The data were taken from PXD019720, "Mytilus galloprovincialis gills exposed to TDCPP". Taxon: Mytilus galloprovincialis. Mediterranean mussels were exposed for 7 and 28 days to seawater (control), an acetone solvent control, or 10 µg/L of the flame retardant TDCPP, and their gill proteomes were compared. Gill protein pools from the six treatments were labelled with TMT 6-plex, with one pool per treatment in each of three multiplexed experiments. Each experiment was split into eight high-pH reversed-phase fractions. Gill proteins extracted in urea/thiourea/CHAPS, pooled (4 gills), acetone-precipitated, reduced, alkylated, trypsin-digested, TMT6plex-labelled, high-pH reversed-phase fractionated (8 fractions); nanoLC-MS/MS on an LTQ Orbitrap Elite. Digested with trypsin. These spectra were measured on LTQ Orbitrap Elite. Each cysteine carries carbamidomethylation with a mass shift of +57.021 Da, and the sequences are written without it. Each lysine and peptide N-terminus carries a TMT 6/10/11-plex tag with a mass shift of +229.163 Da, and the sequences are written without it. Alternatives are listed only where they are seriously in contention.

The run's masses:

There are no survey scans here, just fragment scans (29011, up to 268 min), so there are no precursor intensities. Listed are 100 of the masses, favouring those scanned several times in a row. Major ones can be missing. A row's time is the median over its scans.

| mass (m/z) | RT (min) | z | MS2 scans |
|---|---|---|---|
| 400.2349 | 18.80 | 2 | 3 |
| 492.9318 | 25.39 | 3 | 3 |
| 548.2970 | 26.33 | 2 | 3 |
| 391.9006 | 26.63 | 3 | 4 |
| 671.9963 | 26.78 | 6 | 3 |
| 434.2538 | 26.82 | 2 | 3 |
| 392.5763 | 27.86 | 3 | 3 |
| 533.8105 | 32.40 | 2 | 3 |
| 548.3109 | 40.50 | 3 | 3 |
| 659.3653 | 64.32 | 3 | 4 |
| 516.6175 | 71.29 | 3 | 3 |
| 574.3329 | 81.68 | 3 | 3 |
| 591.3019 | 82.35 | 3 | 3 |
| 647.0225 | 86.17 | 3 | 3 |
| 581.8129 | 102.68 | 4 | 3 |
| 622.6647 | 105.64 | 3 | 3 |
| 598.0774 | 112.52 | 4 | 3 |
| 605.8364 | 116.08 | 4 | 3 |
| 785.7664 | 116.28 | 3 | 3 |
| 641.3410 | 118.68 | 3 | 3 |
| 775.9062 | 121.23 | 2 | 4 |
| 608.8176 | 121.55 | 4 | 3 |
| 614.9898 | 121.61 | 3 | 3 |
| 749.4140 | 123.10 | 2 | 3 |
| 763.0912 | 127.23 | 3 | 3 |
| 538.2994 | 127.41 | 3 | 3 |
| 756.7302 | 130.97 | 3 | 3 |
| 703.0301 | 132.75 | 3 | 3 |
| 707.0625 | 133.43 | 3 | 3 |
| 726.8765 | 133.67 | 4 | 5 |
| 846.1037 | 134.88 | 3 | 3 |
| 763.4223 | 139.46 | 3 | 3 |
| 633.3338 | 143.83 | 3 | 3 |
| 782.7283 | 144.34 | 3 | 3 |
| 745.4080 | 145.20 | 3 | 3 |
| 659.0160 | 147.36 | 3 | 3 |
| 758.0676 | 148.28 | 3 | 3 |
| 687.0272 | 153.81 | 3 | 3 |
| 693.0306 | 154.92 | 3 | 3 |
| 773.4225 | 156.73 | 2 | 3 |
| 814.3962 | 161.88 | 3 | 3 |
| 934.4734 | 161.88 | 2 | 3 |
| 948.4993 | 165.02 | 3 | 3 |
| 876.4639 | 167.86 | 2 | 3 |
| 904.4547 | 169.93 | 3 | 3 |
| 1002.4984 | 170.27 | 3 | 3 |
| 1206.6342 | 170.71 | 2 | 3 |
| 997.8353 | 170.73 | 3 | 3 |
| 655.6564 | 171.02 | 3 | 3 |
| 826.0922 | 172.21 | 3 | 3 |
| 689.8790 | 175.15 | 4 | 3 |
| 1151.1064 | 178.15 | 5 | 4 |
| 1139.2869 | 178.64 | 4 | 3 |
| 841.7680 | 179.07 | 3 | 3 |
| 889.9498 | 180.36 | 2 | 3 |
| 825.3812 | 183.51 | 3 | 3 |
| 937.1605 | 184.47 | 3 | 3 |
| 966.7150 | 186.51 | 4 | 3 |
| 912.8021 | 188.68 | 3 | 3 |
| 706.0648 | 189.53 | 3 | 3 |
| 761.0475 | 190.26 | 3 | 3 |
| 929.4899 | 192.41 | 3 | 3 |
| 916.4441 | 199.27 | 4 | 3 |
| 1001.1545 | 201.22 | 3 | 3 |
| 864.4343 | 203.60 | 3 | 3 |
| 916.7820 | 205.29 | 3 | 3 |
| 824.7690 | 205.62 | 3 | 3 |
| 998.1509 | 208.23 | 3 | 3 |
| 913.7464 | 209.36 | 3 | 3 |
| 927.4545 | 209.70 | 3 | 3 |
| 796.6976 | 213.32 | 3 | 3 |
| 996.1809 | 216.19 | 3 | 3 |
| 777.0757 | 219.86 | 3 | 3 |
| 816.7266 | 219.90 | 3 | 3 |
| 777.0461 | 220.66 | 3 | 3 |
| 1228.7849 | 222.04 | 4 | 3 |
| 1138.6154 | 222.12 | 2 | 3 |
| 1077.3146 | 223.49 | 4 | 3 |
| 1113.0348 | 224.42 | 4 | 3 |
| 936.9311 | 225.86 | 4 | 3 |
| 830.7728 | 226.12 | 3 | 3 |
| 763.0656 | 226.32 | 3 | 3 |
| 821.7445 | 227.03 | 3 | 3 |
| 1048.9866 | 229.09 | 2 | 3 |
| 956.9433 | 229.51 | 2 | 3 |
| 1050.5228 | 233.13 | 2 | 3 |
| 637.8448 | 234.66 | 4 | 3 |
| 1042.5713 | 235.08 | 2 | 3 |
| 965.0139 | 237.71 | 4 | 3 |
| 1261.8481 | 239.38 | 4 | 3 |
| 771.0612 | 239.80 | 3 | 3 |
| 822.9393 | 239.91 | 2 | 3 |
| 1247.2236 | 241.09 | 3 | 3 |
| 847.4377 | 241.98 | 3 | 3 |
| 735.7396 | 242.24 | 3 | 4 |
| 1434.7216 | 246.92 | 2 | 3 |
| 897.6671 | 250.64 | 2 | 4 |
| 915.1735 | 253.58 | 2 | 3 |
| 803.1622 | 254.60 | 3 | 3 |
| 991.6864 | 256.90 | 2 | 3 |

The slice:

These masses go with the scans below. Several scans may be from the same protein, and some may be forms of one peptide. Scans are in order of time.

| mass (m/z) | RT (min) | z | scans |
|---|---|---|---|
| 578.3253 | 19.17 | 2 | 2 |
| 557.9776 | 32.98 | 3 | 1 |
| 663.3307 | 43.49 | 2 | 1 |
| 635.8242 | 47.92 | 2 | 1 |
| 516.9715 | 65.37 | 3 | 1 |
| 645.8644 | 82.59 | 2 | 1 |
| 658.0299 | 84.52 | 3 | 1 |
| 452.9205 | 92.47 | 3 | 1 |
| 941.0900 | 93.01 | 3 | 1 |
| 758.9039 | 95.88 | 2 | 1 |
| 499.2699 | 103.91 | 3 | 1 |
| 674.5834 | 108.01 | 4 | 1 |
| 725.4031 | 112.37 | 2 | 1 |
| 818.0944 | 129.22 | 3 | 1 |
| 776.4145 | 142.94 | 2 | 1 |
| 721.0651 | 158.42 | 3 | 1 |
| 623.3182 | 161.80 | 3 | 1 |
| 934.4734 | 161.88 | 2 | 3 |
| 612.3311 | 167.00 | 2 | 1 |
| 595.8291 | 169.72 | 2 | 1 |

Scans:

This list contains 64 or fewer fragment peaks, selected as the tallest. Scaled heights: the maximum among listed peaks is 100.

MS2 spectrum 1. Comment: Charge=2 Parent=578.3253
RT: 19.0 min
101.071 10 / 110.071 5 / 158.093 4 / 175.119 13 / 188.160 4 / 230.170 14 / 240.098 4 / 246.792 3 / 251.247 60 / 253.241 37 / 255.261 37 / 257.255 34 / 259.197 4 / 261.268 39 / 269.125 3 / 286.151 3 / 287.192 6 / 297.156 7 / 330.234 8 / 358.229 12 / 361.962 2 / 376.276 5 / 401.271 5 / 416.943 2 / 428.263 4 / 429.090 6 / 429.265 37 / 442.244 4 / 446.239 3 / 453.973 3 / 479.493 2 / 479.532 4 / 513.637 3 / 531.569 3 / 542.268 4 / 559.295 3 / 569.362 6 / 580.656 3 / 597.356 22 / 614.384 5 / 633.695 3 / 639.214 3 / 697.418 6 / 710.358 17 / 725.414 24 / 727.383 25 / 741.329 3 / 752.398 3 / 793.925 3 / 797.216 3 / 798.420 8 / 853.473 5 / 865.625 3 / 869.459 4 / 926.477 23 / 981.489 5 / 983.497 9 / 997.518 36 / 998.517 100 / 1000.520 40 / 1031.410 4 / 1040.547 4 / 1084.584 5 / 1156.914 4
Ranked matches:
  GAAPAQQQR (0.99)
Protein: Protein transport protein SEC23 (MGAL_10B000911, A0A8B6BZ28)
Identified fragments: Imm-Q 101.071 | y1-NH3 158.093 | y1 175.119 | whole tag 230.170 | a1 259.197 | y2-NH3 286.151 | b1 287.192 | int PAQ 297.156 | a2 330.234 | b2 358.229 | a3 401.271 | b3 429.265 | y4-NH3 542.268 | y4 559.295 | a5 569.362 | b5 597.356 | a6 697.418 | y6-NH3 710.358 | b6 725.414 | y6 727.383 | y7 798.420 | b7 853.473 | y8 869.459

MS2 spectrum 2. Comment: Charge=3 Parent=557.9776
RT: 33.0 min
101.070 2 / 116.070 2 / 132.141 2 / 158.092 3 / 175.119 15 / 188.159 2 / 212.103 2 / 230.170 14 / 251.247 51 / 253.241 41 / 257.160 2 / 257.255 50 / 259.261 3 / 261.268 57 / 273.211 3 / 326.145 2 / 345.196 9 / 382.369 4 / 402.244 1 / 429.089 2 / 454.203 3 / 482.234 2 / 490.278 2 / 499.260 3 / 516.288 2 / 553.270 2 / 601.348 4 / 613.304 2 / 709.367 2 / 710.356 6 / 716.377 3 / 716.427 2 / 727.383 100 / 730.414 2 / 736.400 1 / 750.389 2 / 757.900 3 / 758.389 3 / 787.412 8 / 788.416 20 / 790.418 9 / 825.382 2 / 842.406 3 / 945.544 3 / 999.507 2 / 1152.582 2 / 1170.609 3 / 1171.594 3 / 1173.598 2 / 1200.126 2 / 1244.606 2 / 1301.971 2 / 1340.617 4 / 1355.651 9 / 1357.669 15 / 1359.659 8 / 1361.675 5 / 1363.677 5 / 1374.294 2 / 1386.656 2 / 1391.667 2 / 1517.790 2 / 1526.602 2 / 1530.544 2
Ranked matches:
  DQKDPNNQVR (0.99)
Protein: Uncharacterized protein (MGAL_10B013248, A0A8B6HHL6)
Identified fragments: Imm-Q 101.070 | y1-NH3 158.092 | y1 175.119 | whole tag 230.170 | y2-NH3 257.160 | int PNN 326.145 | b1 345.196 | y3 402.244 | int PNNQ 454.203 | y4-NH3 499.260 | y4 516.288 | int PNNQV 553.270 | int QKD 601.348 | y5-NH3 613.304 | y6-NH3 710.356 | y6 727.383 | y7-NH3 825.382 | y7 842.406 | b4 945.544

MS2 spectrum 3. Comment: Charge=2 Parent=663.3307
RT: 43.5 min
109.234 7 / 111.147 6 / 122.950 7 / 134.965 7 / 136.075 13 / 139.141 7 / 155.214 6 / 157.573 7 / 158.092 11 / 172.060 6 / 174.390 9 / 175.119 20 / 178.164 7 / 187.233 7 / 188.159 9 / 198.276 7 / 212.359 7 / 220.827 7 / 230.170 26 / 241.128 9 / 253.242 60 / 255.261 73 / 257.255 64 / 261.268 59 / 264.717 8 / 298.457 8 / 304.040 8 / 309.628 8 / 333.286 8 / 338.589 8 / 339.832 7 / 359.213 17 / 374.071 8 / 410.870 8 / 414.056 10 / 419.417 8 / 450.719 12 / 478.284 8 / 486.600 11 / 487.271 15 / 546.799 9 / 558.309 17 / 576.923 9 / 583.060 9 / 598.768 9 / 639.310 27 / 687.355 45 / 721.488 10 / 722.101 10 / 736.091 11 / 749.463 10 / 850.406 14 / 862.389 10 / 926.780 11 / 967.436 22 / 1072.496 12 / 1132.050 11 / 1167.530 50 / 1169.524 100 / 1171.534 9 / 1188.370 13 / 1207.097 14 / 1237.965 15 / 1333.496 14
Ranked matches:
  EQAEYEATR (0.99)
Protein: Thyroglobulin type-1 domain-containing protein (MGAL_10B089008, A0A8B6C4T2)
Identified fragments: Imm-Y 136.075 | y1-NH3 158.092 | y1 175.119 | whole tag 230.170 | b1 359.213 | b2 487.271 | b3 558.309 | y5 639.310 | b4 687.355 | b5 850.406

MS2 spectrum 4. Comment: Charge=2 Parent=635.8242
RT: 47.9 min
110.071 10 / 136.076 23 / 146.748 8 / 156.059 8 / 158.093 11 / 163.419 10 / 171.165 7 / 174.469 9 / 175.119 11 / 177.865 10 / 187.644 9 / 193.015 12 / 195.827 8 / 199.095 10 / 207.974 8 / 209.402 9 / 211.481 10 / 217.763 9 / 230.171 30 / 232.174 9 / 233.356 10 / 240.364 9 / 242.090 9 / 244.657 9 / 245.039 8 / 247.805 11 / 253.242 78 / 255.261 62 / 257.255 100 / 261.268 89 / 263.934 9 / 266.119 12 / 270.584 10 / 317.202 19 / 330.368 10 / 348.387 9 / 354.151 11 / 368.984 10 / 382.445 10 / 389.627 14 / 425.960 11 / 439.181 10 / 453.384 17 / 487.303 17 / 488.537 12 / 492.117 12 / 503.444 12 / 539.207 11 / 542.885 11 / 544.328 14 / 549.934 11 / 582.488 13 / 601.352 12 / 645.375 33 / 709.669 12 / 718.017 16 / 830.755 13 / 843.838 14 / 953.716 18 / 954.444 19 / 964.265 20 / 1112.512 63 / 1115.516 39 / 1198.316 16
Ranked matches:
  SVAGTYQCR (0.90)
Protein: Ig-like domain-containing protein (MGAL_10B078851, A0A8B6F466)
Identified fragments: Imm-Y 136.076 | y1-NH3 158.093 | y1 175.119 | whole tag 230.171 | b1 317.202 | b3 487.303 | b4 544.328 | b5 645.375 | y8 954.444

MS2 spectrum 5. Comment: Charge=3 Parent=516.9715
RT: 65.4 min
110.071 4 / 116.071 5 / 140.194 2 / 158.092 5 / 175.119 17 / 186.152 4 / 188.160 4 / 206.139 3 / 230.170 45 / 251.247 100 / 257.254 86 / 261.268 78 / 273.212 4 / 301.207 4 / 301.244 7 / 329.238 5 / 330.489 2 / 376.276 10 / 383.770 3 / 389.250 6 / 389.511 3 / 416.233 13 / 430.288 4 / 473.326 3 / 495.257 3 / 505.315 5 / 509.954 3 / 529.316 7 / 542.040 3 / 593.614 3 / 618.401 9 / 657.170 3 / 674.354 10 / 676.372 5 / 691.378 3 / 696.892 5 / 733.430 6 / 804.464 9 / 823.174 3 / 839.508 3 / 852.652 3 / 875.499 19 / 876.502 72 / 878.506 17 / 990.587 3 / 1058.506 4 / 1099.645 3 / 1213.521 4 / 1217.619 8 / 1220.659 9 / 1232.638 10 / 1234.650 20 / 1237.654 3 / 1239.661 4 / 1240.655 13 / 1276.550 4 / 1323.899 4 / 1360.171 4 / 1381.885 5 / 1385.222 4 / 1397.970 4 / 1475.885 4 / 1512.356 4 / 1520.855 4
Ranked matches:
  VTEDKELTR (0.90)
Protein: Selenium-binding protein 1 (MGAL_10B044391, A0A8B6CP85)
Identified fragments: y1-NH3 158.092 | y1 175.119 | whole tag 230.170 | a1 301.244 | b1 329.238 | y3 389.250 | b2 430.288 | b4 674.354 | y6 990.587 | y8 1220.659

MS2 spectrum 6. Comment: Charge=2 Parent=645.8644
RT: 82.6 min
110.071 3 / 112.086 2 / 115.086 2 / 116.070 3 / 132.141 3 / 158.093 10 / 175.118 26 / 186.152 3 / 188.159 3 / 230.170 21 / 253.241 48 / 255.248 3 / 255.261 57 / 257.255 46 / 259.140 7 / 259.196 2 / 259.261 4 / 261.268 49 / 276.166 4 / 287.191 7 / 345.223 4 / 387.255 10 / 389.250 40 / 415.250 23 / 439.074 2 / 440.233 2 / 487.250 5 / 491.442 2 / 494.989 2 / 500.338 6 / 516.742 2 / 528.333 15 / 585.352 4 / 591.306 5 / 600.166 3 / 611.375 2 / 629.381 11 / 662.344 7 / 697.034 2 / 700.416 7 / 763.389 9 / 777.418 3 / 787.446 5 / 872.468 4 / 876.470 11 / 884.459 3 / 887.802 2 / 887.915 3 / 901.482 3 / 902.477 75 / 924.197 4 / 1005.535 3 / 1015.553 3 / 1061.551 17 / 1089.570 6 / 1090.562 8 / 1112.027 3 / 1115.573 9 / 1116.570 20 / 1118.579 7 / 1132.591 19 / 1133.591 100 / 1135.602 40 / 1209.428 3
Ranked matches:
  GQLTASDLTR (0.99)
Protein: MD-2-related lipid-recognition domain-containing protein (MGAL_10B057999, A0A8B6HSA5)
Identified fragments: Imm-R-NH3 112.086 | y1-NH3 158.093 | y1 175.118 | whole tag 230.170 | y2-NH3 259.140 | a1 259.196 | y2 276.166 | b1 287.191 | a2 387.255 | y3 389.250 | b2 415.250 | y4-NH3 487.250 | a3 500.338 | b3 528.333 | y5 591.306 | b4-H2O 611.375 | b4 629.381 | y6 662.344 | b5 700.416 | y7 763.389 | b6 787.446 | y8 876.470 | b7-H2O 884.459 | b7 902.477 | b8 1015.553

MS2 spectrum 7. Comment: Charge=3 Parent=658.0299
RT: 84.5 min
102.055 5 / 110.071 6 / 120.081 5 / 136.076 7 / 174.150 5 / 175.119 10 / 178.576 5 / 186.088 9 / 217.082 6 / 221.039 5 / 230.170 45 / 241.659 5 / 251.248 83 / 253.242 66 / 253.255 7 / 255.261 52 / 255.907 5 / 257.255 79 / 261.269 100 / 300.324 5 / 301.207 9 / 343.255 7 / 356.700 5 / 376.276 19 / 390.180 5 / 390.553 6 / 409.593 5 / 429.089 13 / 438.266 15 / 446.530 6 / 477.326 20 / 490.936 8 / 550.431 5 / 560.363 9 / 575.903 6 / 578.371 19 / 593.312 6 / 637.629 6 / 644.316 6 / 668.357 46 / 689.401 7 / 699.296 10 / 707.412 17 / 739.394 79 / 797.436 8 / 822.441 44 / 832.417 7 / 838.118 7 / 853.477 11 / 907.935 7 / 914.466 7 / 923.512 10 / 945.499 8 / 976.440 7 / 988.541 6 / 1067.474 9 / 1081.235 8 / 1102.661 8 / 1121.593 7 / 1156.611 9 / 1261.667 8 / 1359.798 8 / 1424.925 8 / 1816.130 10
Ranked matches:
  AHTEAIANLDETTK (0.99)
Protein: Basal body-orientation factor 1 (MGAL_10B061481, A0A8B6CBQ6)
Identified fragments: Imm-E 102.055 | Imm-H 110.071 | whole tag 230.170 | b1 301.207 | y1 376.276 | b2 438.266 | y2 477.326 | y3-H2O 560.363 | y3 578.371 | b4 668.357 | y4-H2O 689.401 | y4 707.412 | b5 739.394 | y5 822.441 | b7 923.512

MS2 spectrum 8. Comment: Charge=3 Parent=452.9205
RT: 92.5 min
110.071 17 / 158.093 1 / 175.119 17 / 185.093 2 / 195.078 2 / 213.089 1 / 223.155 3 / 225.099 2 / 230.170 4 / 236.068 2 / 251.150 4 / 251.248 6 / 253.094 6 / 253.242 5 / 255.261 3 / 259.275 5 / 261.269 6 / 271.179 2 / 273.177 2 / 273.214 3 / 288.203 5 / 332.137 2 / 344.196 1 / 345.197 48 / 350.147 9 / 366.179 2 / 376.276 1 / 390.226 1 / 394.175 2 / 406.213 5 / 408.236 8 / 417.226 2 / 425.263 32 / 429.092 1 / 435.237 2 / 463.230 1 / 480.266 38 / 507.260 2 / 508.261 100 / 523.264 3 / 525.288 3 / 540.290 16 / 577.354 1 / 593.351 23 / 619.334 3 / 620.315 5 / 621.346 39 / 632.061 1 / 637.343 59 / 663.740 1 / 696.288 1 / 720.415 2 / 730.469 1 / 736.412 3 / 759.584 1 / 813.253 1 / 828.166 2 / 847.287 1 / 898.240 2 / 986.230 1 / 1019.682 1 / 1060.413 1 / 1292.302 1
Ranked matches:
  DYIVPDHLR (0.99)
Protein: Cilia- and flagella-associated protein 44 (MGAL_10B009366, A0A8B6HGZ8)
Identified fragments: Imm-H 110.071 | y1-NH3 158.093 | y1 175.119 | int PD-CO 185.093 | int PD 213.089 | int HL-CO 223.155 | int DH-CO 225.099 | whole tag 230.170 | int HL 251.150 | int DH 253.094 | y2-NH3 271.179 | y2 288.203 | b1 345.197 | int PDH 350.147 | int DHL 366.179 | y3-NH3 408.236 | y3 425.263 | int PDHL 463.230 | a2 480.266 | b2 508.261 | y4-NH3 523.264 | y4 540.290 | a3 593.351 | y5-H2O 619.334 | y5-NH3 620.315 | b3 621.346 | y5 637.343 | b4 720.415 | y6 736.412

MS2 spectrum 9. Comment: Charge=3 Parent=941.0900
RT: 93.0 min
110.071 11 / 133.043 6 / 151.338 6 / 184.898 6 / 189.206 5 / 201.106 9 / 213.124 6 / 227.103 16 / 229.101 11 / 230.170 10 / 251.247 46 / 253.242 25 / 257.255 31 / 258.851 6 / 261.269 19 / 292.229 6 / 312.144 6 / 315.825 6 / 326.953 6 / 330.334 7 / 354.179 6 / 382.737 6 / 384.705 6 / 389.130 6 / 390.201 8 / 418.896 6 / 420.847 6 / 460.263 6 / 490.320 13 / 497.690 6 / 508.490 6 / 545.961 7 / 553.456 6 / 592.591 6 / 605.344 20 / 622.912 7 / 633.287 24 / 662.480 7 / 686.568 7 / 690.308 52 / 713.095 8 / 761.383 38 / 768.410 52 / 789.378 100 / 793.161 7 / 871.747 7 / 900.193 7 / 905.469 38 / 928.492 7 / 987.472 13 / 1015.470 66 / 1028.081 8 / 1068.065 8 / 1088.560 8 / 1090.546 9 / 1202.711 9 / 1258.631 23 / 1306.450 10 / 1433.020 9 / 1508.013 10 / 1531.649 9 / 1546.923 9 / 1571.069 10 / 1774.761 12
Ranked matches:
  CQDGVPEPMCCPAGQHYDNK (0.99)
Protein: Uncharacterized protein (MGAL_10B005637, A0A8B6FYG0)
Identified fragments: Imm-H 110.071 | Imm-C(cam) 133.043 | int PM-CO 201.106 | int PE 227.103 | int PM 229.101 | whole tag 230.170 | int PAGQ 354.179 | y4++ 384.705 | int PMC 389.130 | b1 390.201 | y2 490.320 | y3 605.344 | b3 633.287 | b4 690.308 | a5 761.383 | y4 768.410 | b5 789.378 | y5 905.469 | a7 987.472 | b7 1015.470 | y7 1090.546 | y9 1258.631

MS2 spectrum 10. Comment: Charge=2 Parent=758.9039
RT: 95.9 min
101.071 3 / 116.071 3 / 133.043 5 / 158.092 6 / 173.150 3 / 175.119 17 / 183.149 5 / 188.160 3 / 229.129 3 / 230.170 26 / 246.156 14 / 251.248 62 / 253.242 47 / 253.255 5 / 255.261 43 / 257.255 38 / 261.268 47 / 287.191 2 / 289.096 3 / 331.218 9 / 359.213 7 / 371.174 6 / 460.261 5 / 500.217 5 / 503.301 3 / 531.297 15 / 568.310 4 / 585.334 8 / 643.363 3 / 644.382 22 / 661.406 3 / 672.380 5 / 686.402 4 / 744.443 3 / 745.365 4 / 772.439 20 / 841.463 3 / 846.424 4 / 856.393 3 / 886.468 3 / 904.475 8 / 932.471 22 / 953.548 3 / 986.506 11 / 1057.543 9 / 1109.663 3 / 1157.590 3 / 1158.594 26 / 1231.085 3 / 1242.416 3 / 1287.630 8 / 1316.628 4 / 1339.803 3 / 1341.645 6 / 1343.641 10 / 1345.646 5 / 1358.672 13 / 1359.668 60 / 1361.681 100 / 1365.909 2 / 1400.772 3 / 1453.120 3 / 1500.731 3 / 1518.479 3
Ranked matches:
  ETALQCPLEAR (0.99)
Protein: VWFA domain-containing protein (MGAL_10B079265, A0A8B6FVB6)
Identified fragments: Imm-Q 101.071 | Imm-C(cam) 133.043 | y1-NH3 158.092 | y1 175.119 | y2-NH3 229.129 | whole tag 230.170 | y2 246.156 | a1 331.218 | b1 359.213 | int CPL 371.174 | b2 460.261 | int CPLE 500.217 | a3 503.301 | b3 531.297 | y5-NH3 568.310 | y5 585.334 | b4 644.382 | a5 744.443 | y6 745.365 | b5 772.439 | y7-NH3 856.393 | a6 904.475 | b6 932.471 | y8 986.506 | y9 1057.543 | y10 1158.594

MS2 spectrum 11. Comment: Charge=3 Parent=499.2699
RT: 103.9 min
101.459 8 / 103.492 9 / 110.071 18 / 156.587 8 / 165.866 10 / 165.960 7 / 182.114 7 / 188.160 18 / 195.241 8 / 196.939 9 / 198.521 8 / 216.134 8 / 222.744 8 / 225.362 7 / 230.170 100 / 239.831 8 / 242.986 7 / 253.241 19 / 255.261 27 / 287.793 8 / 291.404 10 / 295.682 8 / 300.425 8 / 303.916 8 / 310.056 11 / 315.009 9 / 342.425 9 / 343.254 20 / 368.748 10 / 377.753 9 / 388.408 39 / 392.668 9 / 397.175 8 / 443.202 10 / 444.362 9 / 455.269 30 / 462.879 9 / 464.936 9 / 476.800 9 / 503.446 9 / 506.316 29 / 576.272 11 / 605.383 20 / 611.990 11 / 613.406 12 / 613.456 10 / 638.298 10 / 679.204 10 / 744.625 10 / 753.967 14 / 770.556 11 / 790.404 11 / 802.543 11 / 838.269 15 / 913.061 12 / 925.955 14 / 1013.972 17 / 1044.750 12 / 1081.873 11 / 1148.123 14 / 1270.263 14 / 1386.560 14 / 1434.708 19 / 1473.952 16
Ranked matches:
  IYVVDTGTDQR (0.90)
Protein: Selenium-binding protein 1 (MGAL_10B044391, A0A8B6CP85)
Identified fragments: whole tag 230.170 | b1 343.254 | b2 506.316 | y5 576.272 | b3 605.383

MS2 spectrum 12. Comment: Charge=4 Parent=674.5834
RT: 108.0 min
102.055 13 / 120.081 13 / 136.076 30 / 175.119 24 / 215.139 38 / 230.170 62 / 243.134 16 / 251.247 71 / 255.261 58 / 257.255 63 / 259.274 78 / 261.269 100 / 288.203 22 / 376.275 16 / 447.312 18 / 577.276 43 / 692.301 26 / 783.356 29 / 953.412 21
Ranked matches: unidentified

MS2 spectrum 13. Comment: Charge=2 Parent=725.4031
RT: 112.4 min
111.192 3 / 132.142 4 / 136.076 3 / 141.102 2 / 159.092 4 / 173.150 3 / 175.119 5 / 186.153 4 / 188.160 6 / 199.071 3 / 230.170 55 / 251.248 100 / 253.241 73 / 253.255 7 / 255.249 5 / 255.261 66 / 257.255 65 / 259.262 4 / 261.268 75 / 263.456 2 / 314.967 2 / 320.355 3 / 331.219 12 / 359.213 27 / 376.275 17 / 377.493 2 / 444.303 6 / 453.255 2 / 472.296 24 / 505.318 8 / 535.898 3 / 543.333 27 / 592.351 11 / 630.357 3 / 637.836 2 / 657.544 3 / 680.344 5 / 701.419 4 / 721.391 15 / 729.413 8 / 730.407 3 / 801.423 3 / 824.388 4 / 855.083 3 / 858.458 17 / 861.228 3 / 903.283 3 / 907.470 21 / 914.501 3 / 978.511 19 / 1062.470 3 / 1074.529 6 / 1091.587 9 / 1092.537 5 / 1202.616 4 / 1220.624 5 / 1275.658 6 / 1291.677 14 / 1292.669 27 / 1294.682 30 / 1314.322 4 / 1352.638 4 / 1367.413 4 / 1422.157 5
Ranked matches:
  ELAWESEK (0.99)
Protein: Cilia- and flagella-associated protein 44 (MGAL_10B009366, A0A8B6HGZ8)
Identified fragments: Imm-W 159.092 | whole tag 230.170 | a1 331.219 | b1 359.213 | y1 376.275 | a2 444.303 | b2 472.296 | y2 505.318 | b3 543.333 | y3 592.351 | a4 701.419 | y4 721.391 | b4 729.413 | b5 858.458 | y5 907.470 | y6 978.511 | b7 1074.529 | y7 1091.587

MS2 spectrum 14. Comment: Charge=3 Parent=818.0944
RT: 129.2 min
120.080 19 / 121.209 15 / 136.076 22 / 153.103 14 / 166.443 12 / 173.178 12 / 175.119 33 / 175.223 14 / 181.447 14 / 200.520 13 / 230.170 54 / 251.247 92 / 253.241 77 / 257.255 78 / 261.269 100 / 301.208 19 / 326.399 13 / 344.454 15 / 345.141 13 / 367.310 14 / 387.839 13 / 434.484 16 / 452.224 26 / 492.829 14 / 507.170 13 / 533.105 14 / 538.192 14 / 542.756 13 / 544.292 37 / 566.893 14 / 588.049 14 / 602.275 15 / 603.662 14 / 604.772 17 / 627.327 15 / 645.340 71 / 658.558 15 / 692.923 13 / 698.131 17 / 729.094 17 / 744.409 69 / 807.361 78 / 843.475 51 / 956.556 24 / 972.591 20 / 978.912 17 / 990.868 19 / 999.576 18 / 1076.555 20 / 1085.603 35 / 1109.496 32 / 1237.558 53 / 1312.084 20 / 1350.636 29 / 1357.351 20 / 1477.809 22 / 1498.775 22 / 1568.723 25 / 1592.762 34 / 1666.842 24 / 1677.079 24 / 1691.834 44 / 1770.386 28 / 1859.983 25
Ranked matches:
  AAGDTVVLEIQYRPEEYNR (0.99)
Protein: Disks large protein 1 (MGAL_10B041582, A0A8B6ENN7)
Identified fragments: Imm-Y 136.076 | y1 175.119 | whole tag 230.170 | b1 301.208 | int AGDT 345.141 | y3 452.224 | b4 544.292 | b5-H2O 627.327 | b5 645.340 | b6 744.409 | y6 807.361 | b7 843.475 | b8 956.556 | b9 1085.603 | y8-NH3 1109.496 | y9-NH3 1237.558 | y10-NH3 1350.636 | y12-NH3 1592.762 | y13-NH3 1691.834

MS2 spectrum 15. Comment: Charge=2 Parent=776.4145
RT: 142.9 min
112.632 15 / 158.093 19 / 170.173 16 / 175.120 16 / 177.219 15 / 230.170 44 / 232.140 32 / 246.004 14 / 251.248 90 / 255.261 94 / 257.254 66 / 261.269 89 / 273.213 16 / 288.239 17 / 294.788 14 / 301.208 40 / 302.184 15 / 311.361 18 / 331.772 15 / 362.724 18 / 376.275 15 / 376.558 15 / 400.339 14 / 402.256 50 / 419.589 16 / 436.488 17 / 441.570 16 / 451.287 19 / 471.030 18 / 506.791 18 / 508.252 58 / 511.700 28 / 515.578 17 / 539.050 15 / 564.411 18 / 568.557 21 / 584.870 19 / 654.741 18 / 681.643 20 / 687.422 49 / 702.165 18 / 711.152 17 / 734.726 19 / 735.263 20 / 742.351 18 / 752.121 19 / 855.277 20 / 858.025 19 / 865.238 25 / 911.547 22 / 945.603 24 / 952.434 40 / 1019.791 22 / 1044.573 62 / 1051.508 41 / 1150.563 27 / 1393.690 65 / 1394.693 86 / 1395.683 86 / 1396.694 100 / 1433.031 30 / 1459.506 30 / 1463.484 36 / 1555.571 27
Ranked matches:
  ATVVSLEDFEGR (0.99)
Protein: Nuclear distribution protein NudE (MGAL_10B004701, A0A8B6BYB7)
Identified fragments: y1-NH3 158.093 | y1 175.120 | whole tag 230.170 | y2 232.140 | a1 273.213 | b1 301.208 | b2 402.256 | y4 508.252 | b5 687.422 | b7-H2O 911.547 | y8 952.434 | b8 1044.573 | y9 1051.508 | y10 1150.563

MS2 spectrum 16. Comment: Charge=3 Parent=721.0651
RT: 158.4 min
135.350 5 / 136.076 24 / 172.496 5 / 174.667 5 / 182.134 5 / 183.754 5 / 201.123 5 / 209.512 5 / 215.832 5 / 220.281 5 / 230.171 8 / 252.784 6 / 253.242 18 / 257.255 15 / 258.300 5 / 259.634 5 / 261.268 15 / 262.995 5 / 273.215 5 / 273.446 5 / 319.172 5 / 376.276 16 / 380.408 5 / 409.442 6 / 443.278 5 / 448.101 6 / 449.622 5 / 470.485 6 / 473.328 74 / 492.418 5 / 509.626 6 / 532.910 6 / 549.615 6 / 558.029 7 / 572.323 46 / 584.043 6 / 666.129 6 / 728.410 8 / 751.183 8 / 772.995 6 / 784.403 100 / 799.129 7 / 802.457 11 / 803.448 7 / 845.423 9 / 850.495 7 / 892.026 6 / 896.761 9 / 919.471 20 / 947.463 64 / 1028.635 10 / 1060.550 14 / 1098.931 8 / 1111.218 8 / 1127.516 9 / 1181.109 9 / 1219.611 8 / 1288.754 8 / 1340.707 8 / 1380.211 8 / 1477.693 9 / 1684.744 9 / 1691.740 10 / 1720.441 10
Ranked matches:
  NVEPDYLVTVDVDPK (0.99)
Protein: Selenium-binding protein 1 (MGAL_10B044391, A0A8B6CP85)
Identified fragments: Imm-Y 136.076 | int VT 201.123 | whole tag 230.171 | y1 376.276 | b2 443.278 | y2 473.328 | b3 572.323 | b5 784.403 | y5 802.457 | a6 919.471 | b6 947.463 | b7 1060.550

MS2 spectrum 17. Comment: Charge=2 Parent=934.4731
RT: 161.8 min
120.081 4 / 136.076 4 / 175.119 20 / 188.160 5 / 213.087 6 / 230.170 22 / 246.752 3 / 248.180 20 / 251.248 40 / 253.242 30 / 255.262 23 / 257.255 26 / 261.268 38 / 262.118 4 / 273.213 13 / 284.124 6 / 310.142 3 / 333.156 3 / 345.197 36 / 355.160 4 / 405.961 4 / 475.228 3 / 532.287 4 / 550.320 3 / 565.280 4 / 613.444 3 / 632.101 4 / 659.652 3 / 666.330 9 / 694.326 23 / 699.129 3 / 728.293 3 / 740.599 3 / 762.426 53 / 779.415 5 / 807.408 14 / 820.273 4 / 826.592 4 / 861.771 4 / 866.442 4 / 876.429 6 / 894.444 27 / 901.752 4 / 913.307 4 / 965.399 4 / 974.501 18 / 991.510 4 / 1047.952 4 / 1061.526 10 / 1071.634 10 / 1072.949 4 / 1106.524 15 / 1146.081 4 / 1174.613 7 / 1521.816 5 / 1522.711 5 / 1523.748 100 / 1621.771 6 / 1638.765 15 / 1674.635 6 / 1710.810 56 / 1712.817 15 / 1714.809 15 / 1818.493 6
Ranked matches:
  N[Deamidated]GYELSPDAAANFIR (0.99)
Protein: Proteasome subunit beta (MGAL_10B071292, A0A8B6CK07)
Identified fragments: Imm-F 120.081 | Imm-Y 136.076 | y1 175.119 | int PD 213.087 | whole tag 230.170 | int NF 262.118 | int PDA 284.124 | int ANF 333.156 | b1 345.197 | int PDAA 355.160 | y4-NH3 532.287 | b3 565.280 | a4 666.330 | b4 694.326 | y7 762.426 | a5 779.415 | b5 807.408 | a6 866.442 | b6-H2O 876.429 | b6 894.444 | y9 974.501 | b7 991.510 | y10 1061.526 | b8 1106.524 | y11 1174.613 | y14 1523.748

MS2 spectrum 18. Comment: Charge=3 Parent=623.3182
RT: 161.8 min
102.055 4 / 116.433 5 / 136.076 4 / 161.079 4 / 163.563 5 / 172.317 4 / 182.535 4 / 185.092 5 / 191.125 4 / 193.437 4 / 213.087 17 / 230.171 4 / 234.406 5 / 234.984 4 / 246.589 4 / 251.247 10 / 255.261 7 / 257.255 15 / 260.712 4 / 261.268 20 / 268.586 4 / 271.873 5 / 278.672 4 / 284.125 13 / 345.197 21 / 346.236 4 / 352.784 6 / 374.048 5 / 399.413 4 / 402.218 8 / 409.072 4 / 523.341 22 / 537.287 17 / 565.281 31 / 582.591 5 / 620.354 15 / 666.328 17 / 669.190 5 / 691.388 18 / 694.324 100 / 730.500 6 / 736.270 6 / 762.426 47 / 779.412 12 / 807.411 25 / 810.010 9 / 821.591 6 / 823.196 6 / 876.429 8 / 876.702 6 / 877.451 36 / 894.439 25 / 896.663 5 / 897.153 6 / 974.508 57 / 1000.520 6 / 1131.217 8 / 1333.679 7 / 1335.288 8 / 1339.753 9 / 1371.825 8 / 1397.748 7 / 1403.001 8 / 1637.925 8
Same neutral mass as scan 17, in a different charge state and at about the same time. Shared peaks include that scan's b1, b3, b4, b5, b6, y7 and y9.
Ranked matches:
  N[Deamidated]GYELSPDAAANFIR (0.99)
Protein: Proteasome subunit beta (MGAL_10B071292, A0A8B6CK07)
Identified fragments: Imm-E 102.055 | Imm-Y 136.076 | int SP 185.092 | int PD 213.087 | whole tag 230.171 | int PDA 284.125 | b1 345.197 | b2 402.218 | a3 537.287 | b3 565.281 | y5 620.354 | a4 666.328 | y6 691.388 | b4 694.324 | y7 762.426 | a5 779.412 | b5 807.411 | b6-H2O 876.429 | y8 877.451 | b6 894.439 | y9 974.508

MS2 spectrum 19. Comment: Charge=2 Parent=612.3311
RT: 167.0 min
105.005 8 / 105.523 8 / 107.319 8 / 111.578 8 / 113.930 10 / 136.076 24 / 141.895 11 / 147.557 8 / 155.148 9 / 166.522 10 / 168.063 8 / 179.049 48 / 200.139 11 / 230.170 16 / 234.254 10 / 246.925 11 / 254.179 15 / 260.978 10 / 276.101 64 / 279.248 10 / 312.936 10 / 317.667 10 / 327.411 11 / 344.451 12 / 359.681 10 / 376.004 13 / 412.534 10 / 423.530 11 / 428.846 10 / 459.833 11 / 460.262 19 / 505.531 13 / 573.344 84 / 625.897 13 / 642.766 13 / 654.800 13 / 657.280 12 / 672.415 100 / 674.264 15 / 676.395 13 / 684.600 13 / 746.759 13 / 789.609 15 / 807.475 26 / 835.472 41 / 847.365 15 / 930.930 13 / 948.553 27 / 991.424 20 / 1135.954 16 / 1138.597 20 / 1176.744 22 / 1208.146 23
Ranked matches:
  ETLVYIPC (0.98)
Protein: Selenium-binding protein 1 (MGAL_10B044391, A0A8B6CP85)
Identified fragments: Imm-Y 136.076 | y1 179.049 | whole tag 230.170 | y2 276.101 | b2 460.262 | b3 573.344 | b4 672.415 | a5 807.475 | b5 835.472 | b6 948.553

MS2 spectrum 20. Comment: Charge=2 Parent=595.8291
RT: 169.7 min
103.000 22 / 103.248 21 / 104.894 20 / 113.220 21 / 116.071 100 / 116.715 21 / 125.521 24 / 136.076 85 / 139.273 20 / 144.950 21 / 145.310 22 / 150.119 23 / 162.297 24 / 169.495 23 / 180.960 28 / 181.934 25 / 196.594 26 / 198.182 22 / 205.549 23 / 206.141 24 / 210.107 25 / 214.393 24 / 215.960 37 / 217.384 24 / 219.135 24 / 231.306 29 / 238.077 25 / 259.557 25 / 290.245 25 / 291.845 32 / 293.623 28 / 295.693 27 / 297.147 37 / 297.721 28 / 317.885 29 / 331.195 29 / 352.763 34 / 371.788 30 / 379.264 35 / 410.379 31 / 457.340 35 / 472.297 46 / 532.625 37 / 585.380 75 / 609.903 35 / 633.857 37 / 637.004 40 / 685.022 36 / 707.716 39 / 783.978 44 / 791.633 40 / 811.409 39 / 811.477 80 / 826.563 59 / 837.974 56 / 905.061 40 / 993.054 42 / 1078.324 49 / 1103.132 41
Ranked matches:
  LELPEYTP (0.35)
Protein: Uncharacterized protein (MGAL_10B072390, A0A8B6DP45), if the peptide is right
Identified fragments: y1 116.071 | Imm-Y 136.076 | b2 472.297 | b3 585.380 | b5 811.477

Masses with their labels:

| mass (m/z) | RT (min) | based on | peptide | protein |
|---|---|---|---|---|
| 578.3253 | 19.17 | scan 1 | GAAPAQQQR | Protein transport protein SEC23 (A0A8B6BZ28) |
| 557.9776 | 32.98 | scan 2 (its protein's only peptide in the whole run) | DQKDPNNQVR | Uncharacterized protein (A0A8B6HHL6) (rests on one peptide) |
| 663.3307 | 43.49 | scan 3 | EQAEYEATR | Thyroglobulin type-1 domain-containing protein (A0A8B6C4T2) |
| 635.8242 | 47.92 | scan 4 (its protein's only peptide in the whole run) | SVAGTYQCR | Ig-like domain-containing protein (A0A8B6F466) (rests on one peptide) |
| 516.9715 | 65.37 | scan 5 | VTEDKELTR | Selenium-binding protein 1 (A0A8B6CP85) |
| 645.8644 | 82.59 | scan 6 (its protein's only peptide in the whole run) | GQLTASDLTR | MD-2-related lipid-recognition domain-containing protein (A0A8B6HSA5) (rests on one peptide) |
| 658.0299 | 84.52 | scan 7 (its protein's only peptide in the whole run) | AHTEAIANLDETTK | Basal body-orientation factor 1 (A0A8B6CBQ6) (rests on one peptide) |
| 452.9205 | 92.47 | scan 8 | DYIVPDHLR | Cilia- and flagella-associated protein 44 (A0A8B6HGZ8) |
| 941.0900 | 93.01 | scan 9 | CQDGVPEPMCCPAGQHYDNK | Uncharacterized protein (A0A8B6FYG0) |
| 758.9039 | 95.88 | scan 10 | ETALQCPLEAR | VWFA domain-containing protein (A0A8B6FVB6) |
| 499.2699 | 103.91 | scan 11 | IYVVDTGTDQR | Selenium-binding protein 1 (A0A8B6CP85) |
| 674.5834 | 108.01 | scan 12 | no label | - |
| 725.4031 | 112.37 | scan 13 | ELAWESEK | Cilia- and flagella-associated protein 44 (A0A8B6HGZ8) |
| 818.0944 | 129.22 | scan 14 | AAGDTVVLEIQYRPEEYNR | Disks large protein 1 (A0A8B6ENN7) |
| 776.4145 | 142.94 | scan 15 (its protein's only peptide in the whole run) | ATVVSLEDFEGR | Nuclear distribution protein NudE (A0A8B6BYB7) (rests on one peptide) |
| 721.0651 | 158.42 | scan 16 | NVEPDYLVTVDVDPK | Selenium-binding protein 1 (A0A8B6CP85) |
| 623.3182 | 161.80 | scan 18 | N[Deamidated]GYELSPDAAANFIR | Proteasome subunit beta (A0A8B6CK07) |
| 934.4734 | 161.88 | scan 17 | N[Deamidated]GYELSPDAAANFIR | Proteasome subunit beta (A0A8B6CK07) |
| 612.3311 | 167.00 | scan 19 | ETLVYIPC | Selenium-binding protein 1 (A0A8B6CP85) |
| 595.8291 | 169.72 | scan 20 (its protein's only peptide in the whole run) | LELPEYTP (only a guess) | Uncharacterized protein (A0A8B6DP45), if the peptide is right (rests on one peptide) |

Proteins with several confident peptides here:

- Scans 5, 11, 16 and 19: 4 peptides of Selenium-binding protein 1 (MGAL_10B044391, A0A8B6CP85). These scans cover residues 22-29, 37-51, 103-113 and 361-369 of its 479 residues.
- Scans 8 and 13: 2 peptides of Cilia- and flagella-associated protein 44 (MGAL_10B009366, A0A8B6HGZ8). These scans cover residues 916-923 and 1092-1100 of its 1758 residues.